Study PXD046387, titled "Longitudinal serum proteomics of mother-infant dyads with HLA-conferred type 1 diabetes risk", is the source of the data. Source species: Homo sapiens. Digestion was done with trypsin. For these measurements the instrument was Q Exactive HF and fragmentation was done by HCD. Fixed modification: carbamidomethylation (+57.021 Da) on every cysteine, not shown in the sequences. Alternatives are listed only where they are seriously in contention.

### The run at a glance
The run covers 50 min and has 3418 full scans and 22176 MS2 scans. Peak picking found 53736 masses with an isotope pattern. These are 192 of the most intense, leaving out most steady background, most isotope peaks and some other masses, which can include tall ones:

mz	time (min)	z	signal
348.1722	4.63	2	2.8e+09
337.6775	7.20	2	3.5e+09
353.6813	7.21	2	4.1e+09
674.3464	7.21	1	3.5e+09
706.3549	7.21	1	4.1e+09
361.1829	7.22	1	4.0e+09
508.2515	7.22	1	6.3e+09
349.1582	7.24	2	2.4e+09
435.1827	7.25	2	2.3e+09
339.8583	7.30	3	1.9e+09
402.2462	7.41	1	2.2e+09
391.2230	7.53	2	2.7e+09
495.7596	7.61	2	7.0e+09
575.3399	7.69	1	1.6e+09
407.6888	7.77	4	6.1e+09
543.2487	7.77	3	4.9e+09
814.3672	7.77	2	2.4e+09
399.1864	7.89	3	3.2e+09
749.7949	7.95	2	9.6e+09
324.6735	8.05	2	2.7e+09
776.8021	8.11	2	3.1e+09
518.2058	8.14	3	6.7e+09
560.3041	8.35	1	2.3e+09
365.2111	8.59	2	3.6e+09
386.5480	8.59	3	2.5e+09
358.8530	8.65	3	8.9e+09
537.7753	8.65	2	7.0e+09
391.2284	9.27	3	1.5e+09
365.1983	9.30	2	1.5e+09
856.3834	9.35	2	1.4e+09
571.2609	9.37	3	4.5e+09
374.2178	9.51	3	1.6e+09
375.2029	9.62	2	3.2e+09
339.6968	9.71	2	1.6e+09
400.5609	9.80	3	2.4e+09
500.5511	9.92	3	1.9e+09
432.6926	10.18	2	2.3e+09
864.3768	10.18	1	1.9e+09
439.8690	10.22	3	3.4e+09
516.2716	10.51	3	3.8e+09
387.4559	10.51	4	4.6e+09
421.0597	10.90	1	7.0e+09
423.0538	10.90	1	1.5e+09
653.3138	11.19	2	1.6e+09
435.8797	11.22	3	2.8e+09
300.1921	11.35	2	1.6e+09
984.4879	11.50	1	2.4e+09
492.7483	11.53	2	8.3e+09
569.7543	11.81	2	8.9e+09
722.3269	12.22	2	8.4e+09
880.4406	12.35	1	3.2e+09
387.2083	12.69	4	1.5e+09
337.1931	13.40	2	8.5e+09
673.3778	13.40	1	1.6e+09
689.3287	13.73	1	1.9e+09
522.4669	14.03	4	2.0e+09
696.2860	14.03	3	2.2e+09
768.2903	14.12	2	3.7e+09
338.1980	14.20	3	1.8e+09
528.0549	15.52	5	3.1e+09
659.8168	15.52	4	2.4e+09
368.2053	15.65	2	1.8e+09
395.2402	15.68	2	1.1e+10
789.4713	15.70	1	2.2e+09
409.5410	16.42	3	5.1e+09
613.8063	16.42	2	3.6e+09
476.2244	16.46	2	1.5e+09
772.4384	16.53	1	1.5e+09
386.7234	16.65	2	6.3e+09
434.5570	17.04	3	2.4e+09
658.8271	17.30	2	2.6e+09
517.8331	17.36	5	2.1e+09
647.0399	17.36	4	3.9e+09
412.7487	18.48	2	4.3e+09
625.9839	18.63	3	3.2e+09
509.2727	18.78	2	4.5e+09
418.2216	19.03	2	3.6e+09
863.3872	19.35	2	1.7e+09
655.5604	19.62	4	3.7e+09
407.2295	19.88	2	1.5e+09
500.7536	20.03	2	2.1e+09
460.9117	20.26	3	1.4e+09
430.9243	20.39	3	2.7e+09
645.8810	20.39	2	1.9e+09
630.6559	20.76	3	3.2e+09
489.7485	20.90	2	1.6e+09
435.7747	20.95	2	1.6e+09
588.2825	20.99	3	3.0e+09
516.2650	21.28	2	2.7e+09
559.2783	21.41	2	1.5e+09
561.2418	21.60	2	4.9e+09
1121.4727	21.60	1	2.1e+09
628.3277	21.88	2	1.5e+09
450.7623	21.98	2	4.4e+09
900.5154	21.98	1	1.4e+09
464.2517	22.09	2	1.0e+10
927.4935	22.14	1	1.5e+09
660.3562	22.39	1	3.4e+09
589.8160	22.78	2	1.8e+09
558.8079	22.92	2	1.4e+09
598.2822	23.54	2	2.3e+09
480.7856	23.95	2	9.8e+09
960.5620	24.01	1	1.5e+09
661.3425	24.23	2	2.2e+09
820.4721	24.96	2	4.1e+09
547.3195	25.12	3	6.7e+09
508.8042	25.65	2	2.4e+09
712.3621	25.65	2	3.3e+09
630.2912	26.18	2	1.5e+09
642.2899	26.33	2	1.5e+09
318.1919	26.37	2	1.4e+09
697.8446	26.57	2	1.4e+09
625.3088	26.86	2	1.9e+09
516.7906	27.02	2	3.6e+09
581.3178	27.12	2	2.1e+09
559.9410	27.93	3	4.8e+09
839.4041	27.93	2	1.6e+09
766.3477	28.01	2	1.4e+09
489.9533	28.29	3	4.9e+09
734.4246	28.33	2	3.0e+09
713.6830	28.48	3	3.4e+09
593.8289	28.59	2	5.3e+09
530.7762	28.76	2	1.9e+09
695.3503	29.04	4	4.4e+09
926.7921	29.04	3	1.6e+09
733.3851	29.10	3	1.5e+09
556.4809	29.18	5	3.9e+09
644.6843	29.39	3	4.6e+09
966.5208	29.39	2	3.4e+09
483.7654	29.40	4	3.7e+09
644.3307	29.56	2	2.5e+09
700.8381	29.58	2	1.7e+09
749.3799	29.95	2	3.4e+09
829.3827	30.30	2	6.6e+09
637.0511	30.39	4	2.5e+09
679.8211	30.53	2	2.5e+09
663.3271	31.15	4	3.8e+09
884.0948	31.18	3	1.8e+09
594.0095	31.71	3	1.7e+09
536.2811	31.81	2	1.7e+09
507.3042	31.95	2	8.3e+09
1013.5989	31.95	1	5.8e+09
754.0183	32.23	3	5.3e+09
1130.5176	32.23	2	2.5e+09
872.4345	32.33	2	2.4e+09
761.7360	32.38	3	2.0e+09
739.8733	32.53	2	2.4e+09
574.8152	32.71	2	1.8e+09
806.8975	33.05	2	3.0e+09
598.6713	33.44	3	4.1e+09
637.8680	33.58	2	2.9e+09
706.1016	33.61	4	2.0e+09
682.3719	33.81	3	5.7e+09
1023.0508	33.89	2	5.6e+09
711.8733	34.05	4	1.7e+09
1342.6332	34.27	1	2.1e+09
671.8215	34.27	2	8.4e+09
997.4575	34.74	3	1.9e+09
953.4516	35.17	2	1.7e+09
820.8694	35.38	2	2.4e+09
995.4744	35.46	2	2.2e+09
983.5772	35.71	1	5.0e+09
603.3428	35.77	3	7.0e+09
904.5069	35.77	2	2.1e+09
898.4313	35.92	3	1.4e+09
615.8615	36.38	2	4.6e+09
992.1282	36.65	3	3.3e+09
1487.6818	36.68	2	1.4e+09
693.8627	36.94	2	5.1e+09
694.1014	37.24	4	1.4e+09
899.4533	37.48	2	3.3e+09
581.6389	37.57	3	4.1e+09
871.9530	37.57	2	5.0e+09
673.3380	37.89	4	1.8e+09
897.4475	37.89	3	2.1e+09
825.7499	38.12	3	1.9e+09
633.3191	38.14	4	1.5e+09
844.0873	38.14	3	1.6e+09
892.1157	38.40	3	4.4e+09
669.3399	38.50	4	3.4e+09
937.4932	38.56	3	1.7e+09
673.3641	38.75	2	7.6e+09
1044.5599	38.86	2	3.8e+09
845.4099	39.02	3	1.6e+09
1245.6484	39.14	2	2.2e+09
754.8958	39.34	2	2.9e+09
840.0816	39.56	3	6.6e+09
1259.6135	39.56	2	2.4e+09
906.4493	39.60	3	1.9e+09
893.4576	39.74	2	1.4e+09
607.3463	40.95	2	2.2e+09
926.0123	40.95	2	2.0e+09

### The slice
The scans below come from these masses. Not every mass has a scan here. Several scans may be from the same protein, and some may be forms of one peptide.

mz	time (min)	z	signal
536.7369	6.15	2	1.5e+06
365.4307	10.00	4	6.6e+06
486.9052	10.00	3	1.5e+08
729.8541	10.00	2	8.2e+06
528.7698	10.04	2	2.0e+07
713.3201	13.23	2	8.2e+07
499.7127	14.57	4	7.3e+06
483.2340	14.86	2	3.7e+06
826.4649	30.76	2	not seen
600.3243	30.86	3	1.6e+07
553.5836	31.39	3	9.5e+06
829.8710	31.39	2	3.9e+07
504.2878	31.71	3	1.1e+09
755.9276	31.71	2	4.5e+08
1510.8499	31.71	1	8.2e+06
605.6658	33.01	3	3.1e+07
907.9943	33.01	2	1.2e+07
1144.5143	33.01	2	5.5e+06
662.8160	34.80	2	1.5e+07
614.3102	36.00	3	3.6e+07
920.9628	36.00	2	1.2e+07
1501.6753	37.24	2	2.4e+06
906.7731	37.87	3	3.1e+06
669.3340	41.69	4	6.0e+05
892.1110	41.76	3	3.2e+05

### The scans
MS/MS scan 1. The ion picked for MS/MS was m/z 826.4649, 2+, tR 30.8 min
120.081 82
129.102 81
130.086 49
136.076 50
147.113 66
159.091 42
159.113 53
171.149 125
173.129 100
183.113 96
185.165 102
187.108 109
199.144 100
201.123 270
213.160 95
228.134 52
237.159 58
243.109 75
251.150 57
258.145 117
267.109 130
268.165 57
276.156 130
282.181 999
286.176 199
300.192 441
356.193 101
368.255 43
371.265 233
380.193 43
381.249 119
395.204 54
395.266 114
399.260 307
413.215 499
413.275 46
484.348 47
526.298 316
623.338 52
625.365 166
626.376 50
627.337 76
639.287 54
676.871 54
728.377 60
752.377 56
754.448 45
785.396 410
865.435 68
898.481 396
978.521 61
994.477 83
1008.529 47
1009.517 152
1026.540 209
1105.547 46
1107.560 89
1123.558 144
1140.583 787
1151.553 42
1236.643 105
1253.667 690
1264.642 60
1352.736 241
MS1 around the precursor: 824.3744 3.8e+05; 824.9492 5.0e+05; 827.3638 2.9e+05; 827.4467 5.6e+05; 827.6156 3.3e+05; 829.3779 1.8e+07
Proposed peptide: LSVVLNQLCVLHEK
Conf.: very strong
From: Albumin (ALB, P02768)
Identified fragments:
y1: 147.113
y2: 276.156
y3: 413.215
y4: 526.298
y5: 625.365
y6: 785.396
y7: 898.481
y8: 1026.540
y9: 1140.583
y10: 1253.667
y10^2+: 627.337
y11: 1352.736
y11^2+: 676.871
b2: 201.123
b3: 300.192
b4: 399.260
b7: 754.448
y1-18: 129.102
y1-17: 130.086
y2-18: 258.145
y3-18: 395.204
y8-18: 1008.529
y8-17: 1009.517
y9-17: 1123.558
y10-17: 1236.643
b2-18: 183.113
b3-18: 282.181
b4-18: 381.249
a2: 173.129
a4: 371.265
internal-SV-28: 159.113
internal-VV-28: 171.149
internal-VL-28: 185.165
internal-SV: 187.108
internal-VV: 199.144
internal-VL: 213.160
internal-LN: 228.134
internal-NQ: 243.109
internal-LH: 251.150
internal-HE: 267.109
internal-SVV-18: 268.165
internal-SVV: 286.176
internal-LNQ: 356.193
internal-LHE: 380.193

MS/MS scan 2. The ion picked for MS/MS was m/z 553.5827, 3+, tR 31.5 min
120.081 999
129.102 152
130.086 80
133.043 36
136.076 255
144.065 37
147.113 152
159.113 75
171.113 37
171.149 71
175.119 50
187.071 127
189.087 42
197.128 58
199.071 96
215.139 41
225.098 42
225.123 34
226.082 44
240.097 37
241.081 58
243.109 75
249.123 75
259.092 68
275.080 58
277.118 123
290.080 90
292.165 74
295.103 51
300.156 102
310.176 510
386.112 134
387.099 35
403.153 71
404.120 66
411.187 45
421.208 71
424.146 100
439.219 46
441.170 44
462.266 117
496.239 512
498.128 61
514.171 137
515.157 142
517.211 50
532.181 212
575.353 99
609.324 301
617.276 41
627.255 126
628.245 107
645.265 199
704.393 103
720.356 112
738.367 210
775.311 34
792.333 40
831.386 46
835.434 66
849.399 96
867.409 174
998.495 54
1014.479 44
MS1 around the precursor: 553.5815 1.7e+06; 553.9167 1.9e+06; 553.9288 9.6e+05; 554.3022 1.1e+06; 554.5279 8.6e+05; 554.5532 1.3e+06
Proposed peptide: QNCELFEQ[+0.9840]LGEYK
Conf.: very strong
From: Albumin (ALB, P02768)
Identified fragments:
y1: 147.113
y2: 310.176
y3: 439.219
y4: 496.239
y5: 609.324
y6: 738.367
y7: 867.409
y8: 1014.479
b2: 243.109
b4: 532.181
b5: 645.265
b6: 792.333
y1-18: 129.102
y1-17: 130.086
y2-18: 292.165
y3-18: 421.208
y6-18: 720.356
y7-18: 849.399
b2-18: 225.098
b2-17: 226.082
b3-17: 386.112
b4-18: 514.171
b4-17: 515.157
b5-18: 627.255
b5-17: 628.245
b6-17: 775.311
internal-LG: 171.113
internal-GE: 187.071
internal-EQ[+0.9840]-18: 241.081
internal-FE-28: 249.123
internal-EQ[+0.9840]: 259.092
internal-NC: 275.080
internal-FE: 277.118
internal-CE: 290.080
internal-Q[+0.9840]LG: 300.156
internal-NCE: 404.120
imm. F: 120.081
imm. C(cam): 133.043
imm. Y: 136.076

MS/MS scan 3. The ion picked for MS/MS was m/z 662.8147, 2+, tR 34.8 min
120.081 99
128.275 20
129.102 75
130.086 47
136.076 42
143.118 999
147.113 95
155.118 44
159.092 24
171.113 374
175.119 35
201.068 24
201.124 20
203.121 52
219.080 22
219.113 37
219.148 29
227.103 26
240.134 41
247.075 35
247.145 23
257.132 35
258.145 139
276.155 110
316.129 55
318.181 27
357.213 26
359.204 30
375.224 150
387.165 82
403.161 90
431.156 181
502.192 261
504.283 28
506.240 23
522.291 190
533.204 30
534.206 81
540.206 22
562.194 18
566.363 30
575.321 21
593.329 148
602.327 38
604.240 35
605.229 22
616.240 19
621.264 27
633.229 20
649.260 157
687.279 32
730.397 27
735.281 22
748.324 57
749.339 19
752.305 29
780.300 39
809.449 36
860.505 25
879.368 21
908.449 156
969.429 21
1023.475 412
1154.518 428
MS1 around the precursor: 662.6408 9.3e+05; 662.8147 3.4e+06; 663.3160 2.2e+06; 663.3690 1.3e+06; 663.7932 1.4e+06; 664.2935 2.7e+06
Proposed peptide: no reliable match

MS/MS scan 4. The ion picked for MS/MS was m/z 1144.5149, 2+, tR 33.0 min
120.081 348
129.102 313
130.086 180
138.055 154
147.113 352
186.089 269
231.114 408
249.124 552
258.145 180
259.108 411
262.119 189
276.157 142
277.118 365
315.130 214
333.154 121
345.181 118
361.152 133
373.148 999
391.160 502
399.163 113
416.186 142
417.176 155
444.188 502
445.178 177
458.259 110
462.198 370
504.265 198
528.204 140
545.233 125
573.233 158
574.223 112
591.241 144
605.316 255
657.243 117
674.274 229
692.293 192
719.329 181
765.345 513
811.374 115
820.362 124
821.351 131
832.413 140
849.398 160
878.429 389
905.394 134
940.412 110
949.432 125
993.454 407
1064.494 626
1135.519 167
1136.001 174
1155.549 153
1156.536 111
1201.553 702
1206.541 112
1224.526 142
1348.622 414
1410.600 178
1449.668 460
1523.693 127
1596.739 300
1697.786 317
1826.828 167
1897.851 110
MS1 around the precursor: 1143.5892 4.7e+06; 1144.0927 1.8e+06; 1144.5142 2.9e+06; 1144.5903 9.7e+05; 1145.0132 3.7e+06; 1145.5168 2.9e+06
Proposed peptide: EFNAETFTFHADICTLS[+27.9949]EK
Conf.: moderate
Lower-ranked matches: EFNAETFTFHADICT[+27.9949]LSEK - very weak
From: Albumin (ALB, P02768)
Identified fragments, assuming the first:
y1: 147.113
y2: 276.157
y4: 504.265
y5: 605.316
y6: 765.345
y7: 878.429
y8: 993.454
y9: 1064.494
y10: 1201.553
y11: 1348.622
y12: 1449.668
y13: 1596.739
y14: 1697.786
y14^2+: 849.398
y15: 1826.828
b2: 277.118
b3: 391.160
b4: 462.198
b5: 591.241
b6: 692.293
b8: 940.412
b10: 1224.526
b12: 1410.600
b13: 1523.693
b16: 1897.851
b16^2+: 949.432
y1-18: 129.102
y1-17: 130.086
y2-18: 258.145
y15-17^2+: 905.394
b2-18: 259.108
b3-18: 373.148
b4-18: 444.188
b4-17: 445.178
b5-18: 573.233
b6-18: 674.274
b7-18: 821.351
a2: 249.124
precursor-18^2+: 1135.519
precursor-17^2+: 1136.001
internal-NA: 186.089
internal-FN: 262.119
internal-NAE: 315.130
internal-FNA: 333.154
imm. F: 120.081

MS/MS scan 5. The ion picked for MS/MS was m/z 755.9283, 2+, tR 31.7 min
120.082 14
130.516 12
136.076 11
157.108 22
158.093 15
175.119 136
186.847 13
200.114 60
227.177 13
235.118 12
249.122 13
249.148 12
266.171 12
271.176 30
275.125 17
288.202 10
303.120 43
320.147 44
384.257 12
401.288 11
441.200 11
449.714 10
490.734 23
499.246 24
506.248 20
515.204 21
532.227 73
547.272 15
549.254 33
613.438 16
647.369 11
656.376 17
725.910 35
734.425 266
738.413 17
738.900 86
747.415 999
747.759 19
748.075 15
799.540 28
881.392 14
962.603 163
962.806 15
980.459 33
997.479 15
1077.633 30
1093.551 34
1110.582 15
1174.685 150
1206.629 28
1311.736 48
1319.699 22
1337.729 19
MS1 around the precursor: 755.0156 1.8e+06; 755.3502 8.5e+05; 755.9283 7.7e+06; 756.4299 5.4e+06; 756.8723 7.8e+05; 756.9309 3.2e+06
Proposed peptide: [+43.0058]-RHPDYSVVLLLR
Conf.: strong
From: Albumin (ALB, P02768)
Identified fragments:
y1: 175.119
y2: 288.202
y3: 401.288
y5: 613.438
y7: 799.540
y8: 962.603
y9: 1077.633
y10: 1174.685
y11: 1311.736
y11^2+: 656.376
b1: 200.114
b4: 549.254
b7^2+: 449.714
b8: 997.479
b8^2+: 499.246
b9: 1110.582
y1-18: 157.108
y1-17: 158.093
y2-17: 271.176
y3-17: 384.257
y11-18^2+: 647.369
b2-17: 320.147
b4-17: 532.227
b7-17: 881.392
b7-17^2+: 441.200
b8-17: 980.459
b8-17^2+: 490.734
b9-17: 1093.551
b9-17^2+: 547.272
b10-17: 1206.629
b11-17: 1319.699
precursor-17^2+: 747.415
internal-LL: 227.177
internal-HP: 235.118
imm. Y: 136.076

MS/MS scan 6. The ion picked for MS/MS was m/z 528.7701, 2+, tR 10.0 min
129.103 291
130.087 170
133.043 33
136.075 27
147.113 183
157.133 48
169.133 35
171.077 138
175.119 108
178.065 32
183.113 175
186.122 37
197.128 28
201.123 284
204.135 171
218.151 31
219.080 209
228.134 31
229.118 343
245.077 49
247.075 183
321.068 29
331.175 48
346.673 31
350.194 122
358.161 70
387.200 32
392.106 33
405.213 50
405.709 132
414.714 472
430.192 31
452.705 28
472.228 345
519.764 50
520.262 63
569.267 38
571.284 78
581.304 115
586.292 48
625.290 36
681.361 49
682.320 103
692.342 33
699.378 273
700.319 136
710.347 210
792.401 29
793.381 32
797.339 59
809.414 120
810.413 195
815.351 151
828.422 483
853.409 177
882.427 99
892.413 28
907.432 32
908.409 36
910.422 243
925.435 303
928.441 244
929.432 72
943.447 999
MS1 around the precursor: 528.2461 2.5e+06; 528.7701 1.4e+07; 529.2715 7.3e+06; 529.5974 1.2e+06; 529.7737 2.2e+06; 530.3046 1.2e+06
Proposed peptide: LDELRD[-18.0106]EGK
Conf.: moderate
Lower-ranked matches: LDELRDE[-18.0106]GK - very weak
From: Albumin (ALB, P02768)
Identified fragments, assuming the first:
y1: 147.113
y2: 204.135
y4: 430.192
y5: 586.292
y6: 699.378
y6^2+: 350.194
y7: 828.422
y7^2+: 414.714
y8: 943.447
y8^2+: 472.228
b2: 229.118
b3: 358.161
b7: 853.409
b8: 910.422
y1-18: 129.103
y1-17: 130.087
y2-18: 186.122
y5-17: 569.267
y6-18: 681.361
y7-18: 810.413
y7-18^2+: 405.709
y8-18: 925.435
b8-18: 892.413
a2: 201.123
a8: 882.427
precursor-18^2+: 519.764
precursor-17^2+: 520.262
internal-DE: 245.077

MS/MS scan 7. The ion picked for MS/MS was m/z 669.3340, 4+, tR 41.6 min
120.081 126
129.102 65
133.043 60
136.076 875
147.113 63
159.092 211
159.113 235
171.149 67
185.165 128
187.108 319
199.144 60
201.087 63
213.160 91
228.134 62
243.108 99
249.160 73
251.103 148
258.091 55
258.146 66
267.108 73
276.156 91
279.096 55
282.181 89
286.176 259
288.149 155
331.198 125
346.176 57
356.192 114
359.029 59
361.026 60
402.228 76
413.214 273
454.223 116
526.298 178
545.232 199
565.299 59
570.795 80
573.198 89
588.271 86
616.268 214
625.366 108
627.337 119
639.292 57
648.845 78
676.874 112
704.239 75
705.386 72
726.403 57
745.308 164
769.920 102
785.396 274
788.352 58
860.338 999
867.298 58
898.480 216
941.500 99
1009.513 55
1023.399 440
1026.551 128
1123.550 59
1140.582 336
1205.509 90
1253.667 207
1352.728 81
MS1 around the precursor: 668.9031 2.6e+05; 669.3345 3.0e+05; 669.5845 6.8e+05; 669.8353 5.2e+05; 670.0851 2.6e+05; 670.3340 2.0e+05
Against scan 1, the neutral mass is about 1022.39 Da heavier. The peaks in common include scan 1's y5, y6, y7, y9, y10, y10^2+, y11 and y11^2+.
Proposed peptide: RMPCAEDYLSVVLNQLCVLHEK
Conf.: very strong
From: Albumin (ALB, P02768)
Identified fragments:
y1: 147.113
y2: 276.156
y3: 413.214
y4: 526.298
y5: 625.366
y6: 785.396
y7: 898.480
y9: 1140.582
y9^2+: 570.795
y10: 1253.667
y10^2+: 627.337
y11: 1352.728
y11^2+: 676.874
y12^2+: 726.403
y13^2+: 769.920
b2: 288.149
b4: 545.232
b5: 616.268
b6: 745.308
b7: 860.338
b8: 1023.399
y1-18: 129.102
y2-18: 258.146
y8-17: 1009.513
y9-17: 1123.550
b10-18: 1205.509
a5: 588.271
internal-SV-28: 159.113
internal-VV-28: 171.149
internal-VL-28: 185.165
internal-SV: 187.108
internal-VV: 199.144
internal-AE: 201.087
internal-VL: 213.160
internal-LN: 228.134
internal-NQ: 243.108
internal-DY-28: 251.103
internal-PC: 258.091
internal-HE: 267.108
internal-DY: 279.096
internal-SVV: 286.176
internal-LNQ: 356.192
internal-PCAED: 573.198
imm. C(cam): 133.043
imm. Y: 136.076

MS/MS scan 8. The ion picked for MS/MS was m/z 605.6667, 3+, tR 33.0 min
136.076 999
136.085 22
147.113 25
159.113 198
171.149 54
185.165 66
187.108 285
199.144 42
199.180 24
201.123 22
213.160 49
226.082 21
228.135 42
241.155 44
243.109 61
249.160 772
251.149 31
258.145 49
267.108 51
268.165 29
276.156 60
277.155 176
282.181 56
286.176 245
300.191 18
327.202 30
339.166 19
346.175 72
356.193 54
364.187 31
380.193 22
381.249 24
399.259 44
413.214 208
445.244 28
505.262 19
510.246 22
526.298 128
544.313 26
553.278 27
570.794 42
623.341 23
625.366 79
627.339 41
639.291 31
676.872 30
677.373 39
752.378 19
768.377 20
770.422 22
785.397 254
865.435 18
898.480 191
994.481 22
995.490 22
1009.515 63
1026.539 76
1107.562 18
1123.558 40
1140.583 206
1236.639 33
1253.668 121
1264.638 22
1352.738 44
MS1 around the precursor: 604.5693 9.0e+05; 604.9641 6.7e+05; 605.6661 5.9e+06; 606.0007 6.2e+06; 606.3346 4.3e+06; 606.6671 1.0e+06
Against scan 1, this peptide measures about 163.06 Da heavier. The peaks in common include scan 1's y6, y7, y8, y9, y10, y10^2+, y11 and y11^2+. Shifted by that mass: that scan's b2 to 364.187 (b3 here).
Proposed peptide: YLSVVLNQLCVLHEK
Conf.: very strong
From: Albumin (ALB, P02768)
Identified fragments:
y1: 147.113
y2: 276.156
y3: 413.214
y4: 526.298
y5: 625.366
y6: 785.397
y7: 898.480
y8: 1026.539
y9: 1140.583
y9^2+: 570.794
y10: 1253.668
y10^2+: 627.339
y11: 1352.738
y11^2+: 676.872
b2: 277.155
b3: 364.187
b13^2+: 770.422
y2-18: 258.145
y6-17: 768.377
y8-17: 1009.515
y8-17^2+: 505.262
y9-17: 1123.558
y10-17: 1236.639
b3-18: 346.175
b4-18: 445.244
b5-18: 544.313
a2: 249.160
internal-SV-28: 159.113
internal-VV-28: 171.149
internal-VL-28: 185.165
internal-SV: 187.108
internal-VV: 199.144
internal-LS: 201.123
internal-VL: 213.160
internal-LN: 228.135
internal-NQ: 243.109
internal-LH: 251.149
internal-HE: 267.108
internal-SVV-18: 268.165
internal-LSV-18: 282.181
internal-SVV: 286.176
internal-LSV: 300.191
internal-VLN: 327.202
internal-LNQ: 356.193
internal-LHE: 380.193
internal-LSVV: 399.259
internal-CVLH: 510.246
imm. Y: 136.076
y11^2+ iso1: 677.373

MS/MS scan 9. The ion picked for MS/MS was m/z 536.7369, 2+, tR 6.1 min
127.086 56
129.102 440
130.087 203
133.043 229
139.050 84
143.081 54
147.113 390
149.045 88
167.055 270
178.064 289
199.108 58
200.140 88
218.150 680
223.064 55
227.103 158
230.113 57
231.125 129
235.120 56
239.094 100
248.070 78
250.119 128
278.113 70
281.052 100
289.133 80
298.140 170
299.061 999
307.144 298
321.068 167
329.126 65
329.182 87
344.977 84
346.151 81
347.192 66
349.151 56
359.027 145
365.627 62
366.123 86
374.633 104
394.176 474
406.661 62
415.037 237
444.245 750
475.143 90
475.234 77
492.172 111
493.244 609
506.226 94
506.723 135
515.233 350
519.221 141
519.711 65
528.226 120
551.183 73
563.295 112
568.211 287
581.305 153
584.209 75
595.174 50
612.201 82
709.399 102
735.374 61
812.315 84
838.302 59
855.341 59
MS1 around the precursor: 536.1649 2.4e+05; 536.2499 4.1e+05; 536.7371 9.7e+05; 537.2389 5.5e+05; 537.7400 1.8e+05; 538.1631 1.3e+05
Proposed peptide: CCK[+43.0058]HPEAK
Conf.: weak
Lower-ranked matches: [+43.0058]-CCKHPEAK - very weak
From: Albumin (ALB, P02768)
Identified fragments, assuming the first:
y1: 147.113
y2: 218.150
y3: 347.192
y4: 444.245
y5: 581.305
b2: 321.068
b3: 492.172
y1-18: 129.102
y1-17: 130.087
y2-18: 200.140
y3-18: 329.182
y5-18: 563.295
y6-17: 735.374
b3-17: 475.143
b4-17: 612.201
b6-17: 838.302
a1: 133.043
precursor-17^2+: 528.226
internal-PEA: 298.140

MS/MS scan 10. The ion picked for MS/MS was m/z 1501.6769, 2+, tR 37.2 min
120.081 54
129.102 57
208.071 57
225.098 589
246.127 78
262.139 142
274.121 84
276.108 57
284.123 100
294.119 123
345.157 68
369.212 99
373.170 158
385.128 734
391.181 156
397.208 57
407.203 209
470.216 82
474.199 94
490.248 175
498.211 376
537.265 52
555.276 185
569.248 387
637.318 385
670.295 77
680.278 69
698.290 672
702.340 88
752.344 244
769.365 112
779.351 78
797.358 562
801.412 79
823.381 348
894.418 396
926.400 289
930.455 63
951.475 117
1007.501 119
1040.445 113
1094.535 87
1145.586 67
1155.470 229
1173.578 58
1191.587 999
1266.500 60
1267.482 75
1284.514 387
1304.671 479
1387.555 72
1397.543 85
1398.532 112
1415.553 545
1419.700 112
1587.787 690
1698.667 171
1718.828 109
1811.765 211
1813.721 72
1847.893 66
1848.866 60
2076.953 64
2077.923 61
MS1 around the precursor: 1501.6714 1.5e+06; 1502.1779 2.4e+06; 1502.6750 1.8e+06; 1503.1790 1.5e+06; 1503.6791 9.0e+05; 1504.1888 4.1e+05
Proposed peptide: SHCIAEVENDEMPADLPSLAADFVES[+27.9949]K
Conf.: strong
From: Albumin (ALB, P02768)
Identified fragments:
y2: 262.139
y3: 391.181
y4: 490.248
y5: 637.318
y6: 752.344
y7: 823.381
y8: 894.418
y9: 1007.501
y10: 1094.535
y11: 1191.587
y12: 1304.671
y13: 1419.700
y15: 1587.787
y16: 1718.828
y19: 2076.953
b2: 225.098
b3: 385.128
b4: 498.211
b5: 569.248
b6: 698.290
b7: 797.358
b8: 926.400
b9: 1040.445
b10: 1155.470
b11: 1284.514
b12: 1415.553
b15: 1698.667
b16: 1811.765
y1-18: 129.102
y3-18: 373.170
y11-18: 1173.578
b6-18: 680.278
b7-18: 779.351
b11-18: 1266.500
b11-17: 1267.482
b12-18: 1397.543
b12-17: 1398.532
a4: 470.216
a6: 670.295
a7: 769.365
a12: 1387.555
internal-CI-28: 246.127
internal-CI: 274.121
internal-PAD: 284.123
internal-CIA: 345.157
internal-PSLA: 369.212
internal-PADL: 397.208
internal-CIAE: 474.199
internal-PSLAAD: 555.276
imm. F: 120.081

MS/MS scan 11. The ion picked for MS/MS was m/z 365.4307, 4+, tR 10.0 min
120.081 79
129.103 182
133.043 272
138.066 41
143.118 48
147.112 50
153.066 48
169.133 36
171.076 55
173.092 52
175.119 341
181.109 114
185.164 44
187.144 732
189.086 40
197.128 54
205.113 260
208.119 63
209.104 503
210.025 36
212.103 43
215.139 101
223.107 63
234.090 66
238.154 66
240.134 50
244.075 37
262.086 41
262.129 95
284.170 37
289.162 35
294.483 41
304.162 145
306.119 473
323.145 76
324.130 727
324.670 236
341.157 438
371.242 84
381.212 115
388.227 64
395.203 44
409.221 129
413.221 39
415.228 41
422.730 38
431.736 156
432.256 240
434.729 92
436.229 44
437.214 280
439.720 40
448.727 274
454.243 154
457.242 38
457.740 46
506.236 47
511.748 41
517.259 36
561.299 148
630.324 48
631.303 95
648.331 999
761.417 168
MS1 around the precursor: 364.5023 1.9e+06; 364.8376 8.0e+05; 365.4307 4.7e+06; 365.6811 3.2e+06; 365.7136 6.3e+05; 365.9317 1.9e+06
Proposed peptide: HADICTLSEKER
Conf.: very strong
From: Albumin (ALB, P02768)
Identified fragments:
y1: 175.119
y2: 304.162
y3: 432.256
y4: 561.299
y5: 648.331
y5^2+: 324.670
y6: 761.417
y6^2+: 381.212
y7^2+: 431.736
y8^2+: 511.748
b2: 209.104
b3: 324.130
b4: 437.214
y3-17: 415.228
y3-17^2+: 208.119
y5-18: 630.324
y5-17: 631.303
y7-18^2+: 422.730
b3-18: 306.119
a2: 181.109
a4: 409.221
internal-TL-28: 187.144
internal-TL-18: 197.128
internal-TL: 215.139
internal-CT-28: 234.090
internal-CT-18: 244.075
internal-CT: 262.086
imm. C(cam): 133.043

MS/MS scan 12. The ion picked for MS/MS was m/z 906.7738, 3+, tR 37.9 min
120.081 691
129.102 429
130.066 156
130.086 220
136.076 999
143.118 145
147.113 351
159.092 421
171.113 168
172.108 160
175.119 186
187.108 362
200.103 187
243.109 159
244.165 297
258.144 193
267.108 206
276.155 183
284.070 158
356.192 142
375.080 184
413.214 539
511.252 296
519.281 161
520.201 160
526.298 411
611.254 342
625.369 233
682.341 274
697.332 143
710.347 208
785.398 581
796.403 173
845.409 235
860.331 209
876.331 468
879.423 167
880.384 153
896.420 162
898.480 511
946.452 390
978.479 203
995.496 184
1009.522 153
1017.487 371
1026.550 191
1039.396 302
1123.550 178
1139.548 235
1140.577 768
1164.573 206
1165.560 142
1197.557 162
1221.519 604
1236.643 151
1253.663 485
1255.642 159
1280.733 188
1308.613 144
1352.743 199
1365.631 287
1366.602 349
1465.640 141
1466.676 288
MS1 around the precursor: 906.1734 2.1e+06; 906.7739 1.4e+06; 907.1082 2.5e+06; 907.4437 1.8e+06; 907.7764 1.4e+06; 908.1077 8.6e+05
Against scan 7, the neutral mass is about 43.99 Da heavier. Recurring here: scan 7's y3, y4, y5, y6, y7, y9, y10 and y11.
Proposed peptide: RM[+15.9949]PCAEDYLS[+27.9949]VVLNQLCVLHEK
Conf.: moderate
Lower-ranked matches: RMP[+15.9949]CAEDYLS[+27.9949]VVLNQLCVLHEK - very weak
From: Albumin (ALB, P02768), if the peptide is right
Identified fragments, assuming the first:
y1: 147.113
y2: 276.155
y3: 413.214
y4: 526.298
y5: 625.369
y6: 785.398
y7: 898.480
y8: 1026.550
y9: 1140.577
y10: 1253.663
y11: 1352.743
b7: 876.331
b8: 1039.396
b8^2+: 520.201
b12: 1465.640
y1-18: 129.102
y1-17: 130.086
y2-18: 258.144
y2-17^2+: 130.066
y8-17: 1009.522
y9-17: 1123.550
y10-17: 1236.643
internal-NQ: 243.109
internal-HE: 267.108
internal-LNQ: 356.192
imm. Y: 136.076

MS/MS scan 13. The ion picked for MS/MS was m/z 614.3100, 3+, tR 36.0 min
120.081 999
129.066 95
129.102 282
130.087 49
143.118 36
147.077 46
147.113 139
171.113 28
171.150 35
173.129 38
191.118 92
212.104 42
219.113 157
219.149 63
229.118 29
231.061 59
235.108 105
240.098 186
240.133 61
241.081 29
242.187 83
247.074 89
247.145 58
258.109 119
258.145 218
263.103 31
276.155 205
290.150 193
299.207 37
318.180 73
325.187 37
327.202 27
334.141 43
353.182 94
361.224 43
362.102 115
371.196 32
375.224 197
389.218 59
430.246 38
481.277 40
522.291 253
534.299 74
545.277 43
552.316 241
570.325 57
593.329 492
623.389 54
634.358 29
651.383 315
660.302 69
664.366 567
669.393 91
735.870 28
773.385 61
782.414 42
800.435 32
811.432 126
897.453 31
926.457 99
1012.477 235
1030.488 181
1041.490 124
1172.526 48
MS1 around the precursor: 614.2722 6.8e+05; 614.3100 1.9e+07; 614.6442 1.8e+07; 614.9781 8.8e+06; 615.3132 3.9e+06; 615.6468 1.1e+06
Proposed peptide: EQLKAVMDDFAAFVEK
Conf.: very strong
From: Albumin (ALB, P02768)
Identified fragments:
y1: 147.113
y2: 276.155
y3: 375.224
y4: 522.291
y5: 593.329
y6: 664.366
y7: 811.432
y8: 926.457
y9: 1041.490
y10: 1172.526
y13^2+: 735.870
b2: 258.109
b3: 371.196
b5: 570.325
b6: 669.393
b7: 800.435
b9: 1030.488
y1-18: 129.102
y1-17: 130.087
y2-18: 258.145
b2-18: 240.098
b2-17: 241.081
b3-18: 353.182
b4-18: 481.277
b5-18: 552.316
b6-18: 651.383
b8-18: 897.453
b9-18: 1012.477
internal-AV-28: 143.118
internal-AV: 171.113
internal-FA-28: 191.118
internal-FA: 219.113
internal-FV-28: 219.149
internal-VE: 229.118
internal-DD: 231.061
internal-DF-28: 235.108
internal-LK: 242.187
internal-MD: 247.074
internal-FV: 247.145
internal-DF: 263.103
internal-FAA: 290.150
internal-KAV: 299.207
internal-AFV: 318.180
internal-DFA: 334.141
internal-MDD: 362.102
internal-AAFV: 389.218
internal-KAVM: 430.246
imm. F: 120.081

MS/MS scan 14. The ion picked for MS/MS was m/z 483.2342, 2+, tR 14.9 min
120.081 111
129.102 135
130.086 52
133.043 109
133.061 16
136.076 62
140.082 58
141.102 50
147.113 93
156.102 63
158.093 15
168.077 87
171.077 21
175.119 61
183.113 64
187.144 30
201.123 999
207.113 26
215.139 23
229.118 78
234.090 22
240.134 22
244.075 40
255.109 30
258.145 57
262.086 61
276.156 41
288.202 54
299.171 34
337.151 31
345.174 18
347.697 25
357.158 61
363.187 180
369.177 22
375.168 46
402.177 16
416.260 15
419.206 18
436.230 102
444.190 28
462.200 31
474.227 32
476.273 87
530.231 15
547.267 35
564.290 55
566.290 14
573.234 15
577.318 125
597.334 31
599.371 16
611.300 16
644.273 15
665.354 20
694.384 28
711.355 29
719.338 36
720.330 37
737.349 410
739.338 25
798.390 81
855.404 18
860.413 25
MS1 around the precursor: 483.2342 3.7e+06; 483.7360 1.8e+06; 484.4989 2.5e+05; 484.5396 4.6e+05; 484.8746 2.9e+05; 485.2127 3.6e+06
Proposed peptide: DICTLSEK
Conf.: very strong
From: Albumin (ALB, P02768)
Identified fragments:
y1: 147.113
y2: 276.156
y3: 363.187
y4: 476.273
y5: 577.318
y6: 737.349
y6^2+: 369.177
b2: 229.118
y1-18: 129.102
y1-17: 130.086
y2-18: 258.145
y3-18: 345.174
y6-18: 719.338
y6-17: 720.330
a2: 201.123
precursor-18^2+: 474.227
internal-TL-28: 187.144
internal-TL: 215.139
internal-CT-28: 234.090
internal-CT-18: 244.075
internal-CT: 262.086
internal-ICT-18: 357.158
internal-ICT: 375.168
internal-CTLS: 462.200
imm. C(cam): 133.043

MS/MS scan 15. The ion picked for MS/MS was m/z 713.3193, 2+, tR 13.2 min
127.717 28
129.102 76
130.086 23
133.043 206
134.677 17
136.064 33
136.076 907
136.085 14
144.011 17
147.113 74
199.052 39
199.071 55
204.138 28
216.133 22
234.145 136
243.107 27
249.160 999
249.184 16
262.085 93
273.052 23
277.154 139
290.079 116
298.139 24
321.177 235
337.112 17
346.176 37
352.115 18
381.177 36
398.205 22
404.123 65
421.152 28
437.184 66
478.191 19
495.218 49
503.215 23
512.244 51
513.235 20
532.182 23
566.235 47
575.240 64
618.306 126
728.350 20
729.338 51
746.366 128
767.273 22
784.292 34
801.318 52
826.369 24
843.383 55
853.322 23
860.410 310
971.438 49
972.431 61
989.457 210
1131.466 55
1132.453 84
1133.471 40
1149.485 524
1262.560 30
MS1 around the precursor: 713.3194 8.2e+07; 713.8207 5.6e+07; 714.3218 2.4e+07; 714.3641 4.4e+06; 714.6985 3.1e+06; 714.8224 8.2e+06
Proposed peptide: YICENQD[-18.0106]SISSK
Conf.: moderate
Lower-ranked matches: YICENQDS[-18.0106]ISSK - very weak
From: Albumin (ALB, P02768)
Identified fragments, assuming the first:
y1: 147.113
y2: 234.145
y3: 321.177
y6: 618.306
y7: 746.366
y8: 860.410
y9: 989.457
y10: 1149.485
y10^2+: 575.240
y11: 1262.560
b2: 277.154
b3: 437.184
y1-18: 129.102
y1-17: 130.086
y2-18: 216.133
y7-18: 728.350
y7-17: 729.338
y8-17: 843.383
y9-18: 971.438
y9-17: 972.431
y10-18: 1131.466
y10-17: 1132.453
a2: 249.160
internal-NQ: 243.107
internal-CE-28: 262.085
internal-CE: 290.079
internal-D[-18.0106]SI: 298.139
internal-CEN: 404.123
internal-CENQ: 532.182
imm. C(cam): 133.043
imm. Y: 136.076

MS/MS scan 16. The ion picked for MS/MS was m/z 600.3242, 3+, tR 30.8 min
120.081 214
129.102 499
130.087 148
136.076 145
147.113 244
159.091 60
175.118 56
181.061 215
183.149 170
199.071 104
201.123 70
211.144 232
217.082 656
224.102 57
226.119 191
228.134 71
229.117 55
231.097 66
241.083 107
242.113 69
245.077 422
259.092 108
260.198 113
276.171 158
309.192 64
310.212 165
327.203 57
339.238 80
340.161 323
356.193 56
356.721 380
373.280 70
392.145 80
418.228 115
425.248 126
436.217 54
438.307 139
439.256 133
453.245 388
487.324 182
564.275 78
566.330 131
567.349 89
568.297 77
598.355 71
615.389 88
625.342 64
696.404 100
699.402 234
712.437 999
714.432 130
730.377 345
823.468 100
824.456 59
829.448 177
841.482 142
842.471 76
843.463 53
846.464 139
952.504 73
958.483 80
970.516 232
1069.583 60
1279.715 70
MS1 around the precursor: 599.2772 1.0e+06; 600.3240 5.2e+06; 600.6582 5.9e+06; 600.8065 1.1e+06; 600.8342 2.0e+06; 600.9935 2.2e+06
Proposed peptide: DEFKPLVEEPQNLIK
Conf.: very strong
From: Albumin (ALB, P02768)
Identified fragments:
y1: 147.113
y2: 260.198
y3: 373.280
y4: 487.324
y5: 615.389
y6: 712.437
y6^2+: 356.721
y7: 841.482
y8: 970.516
y9: 1069.583
y11: 1279.715
y14^2+: 842.471
b2: 245.077
b3: 392.145
b6: 730.377
b7: 829.448
b8: 958.483
y1-18: 129.102
y1-17: 130.087
y5-17: 598.355
y7-18: 823.468
y7-17: 824.456
y8-18: 952.504
a2: 217.082
internal-PL-28: 183.149
internal-VE-28: 201.123
internal-PL: 211.144
internal-PQ: 226.119
internal-NL: 228.134
internal-VE: 229.117
internal-EE-28: 231.097
internal-EE-18: 241.083
internal-EE: 259.092
internal-FK: 276.171
internal-PLV: 310.212
internal-KPL: 339.238
internal-PQN: 340.161
internal-QNL: 356.193
internal-KPLV: 438.307
internal-PLVE: 439.256
internal-PQNL: 453.245
internal-PQNLI: 566.330
internal-PLVEE: 568.297
imm. F: 120.081

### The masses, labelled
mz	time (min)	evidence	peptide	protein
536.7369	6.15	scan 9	CCK[+43.0058]HPEAK (site uncertain)	ALB
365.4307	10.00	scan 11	HADICTLSEKER	ALB
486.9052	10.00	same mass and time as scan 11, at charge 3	HADICTLSEKER	ALB
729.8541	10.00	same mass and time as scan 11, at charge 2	HADICTLSEKER	ALB
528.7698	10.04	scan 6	LDELRD[-18.0106]EGK (site uncertain)	ALB
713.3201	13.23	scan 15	YICENQD[-18.0106]SISSK (site uncertain)	ALB
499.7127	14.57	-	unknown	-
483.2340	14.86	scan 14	DICTLSEK	ALB
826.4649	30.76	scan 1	LSVVLNQLCVLHEK	ALB
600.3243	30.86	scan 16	DEFKPLVEEPQNLIK	ALB
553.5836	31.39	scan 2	QNCELFEQ[+0.9840]LGEYK	ALB
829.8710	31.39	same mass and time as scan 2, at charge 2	QNCELFEQ[+0.9840]LGEYK	ALB
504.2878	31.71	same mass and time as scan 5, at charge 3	[+43.0058]-RHPDYSVVLLLR	ALB
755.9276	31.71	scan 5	[+43.0058]-RHPDYSVVLLLR	ALB
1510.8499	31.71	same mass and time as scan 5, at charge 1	[+43.0058]-RHPDYSVVLLLR	ALB
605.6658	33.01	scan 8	YLSVVLNQLCVLHEK	ALB
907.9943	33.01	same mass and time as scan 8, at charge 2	YLSVVLNQLCVLHEK	ALB
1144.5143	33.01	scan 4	EFNAETFTFHADICTLS[+27.9949]EK (site uncertain)	ALB
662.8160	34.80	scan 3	unknown	-
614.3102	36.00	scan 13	EQLKAVMDDFAAFVEK	ALB
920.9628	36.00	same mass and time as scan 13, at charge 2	EQLKAVMDDFAAFVEK	ALB
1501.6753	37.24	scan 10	SHCIAEVENDEMPADLPSLAADFVES[+27.9949]K	ALB
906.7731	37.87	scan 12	RM[+15.9949]PCAEDYLS[+27.9949]VVLNQLCVLHEK (uncertain)	ALB, if the peptide is right
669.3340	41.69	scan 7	RMPCAEDYLSVVLNQLCVLHEK	ALB
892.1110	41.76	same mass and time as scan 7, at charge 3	RMPCAEDYLSVVLNQLCVLHEK	ALB

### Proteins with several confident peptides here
- Scans 1, 2, 4, 5, 6, 7, 8, 9, 10, 11, 13, 14, 15 and 16: 14 peptides of Albumin (ALB, P02768). These scans cover residues 206-214, 287-298, 311-337, 361-372, 399-426, 461-490, 525-545 and 566-581 of its 609 residues. Scan 12 may belong here too.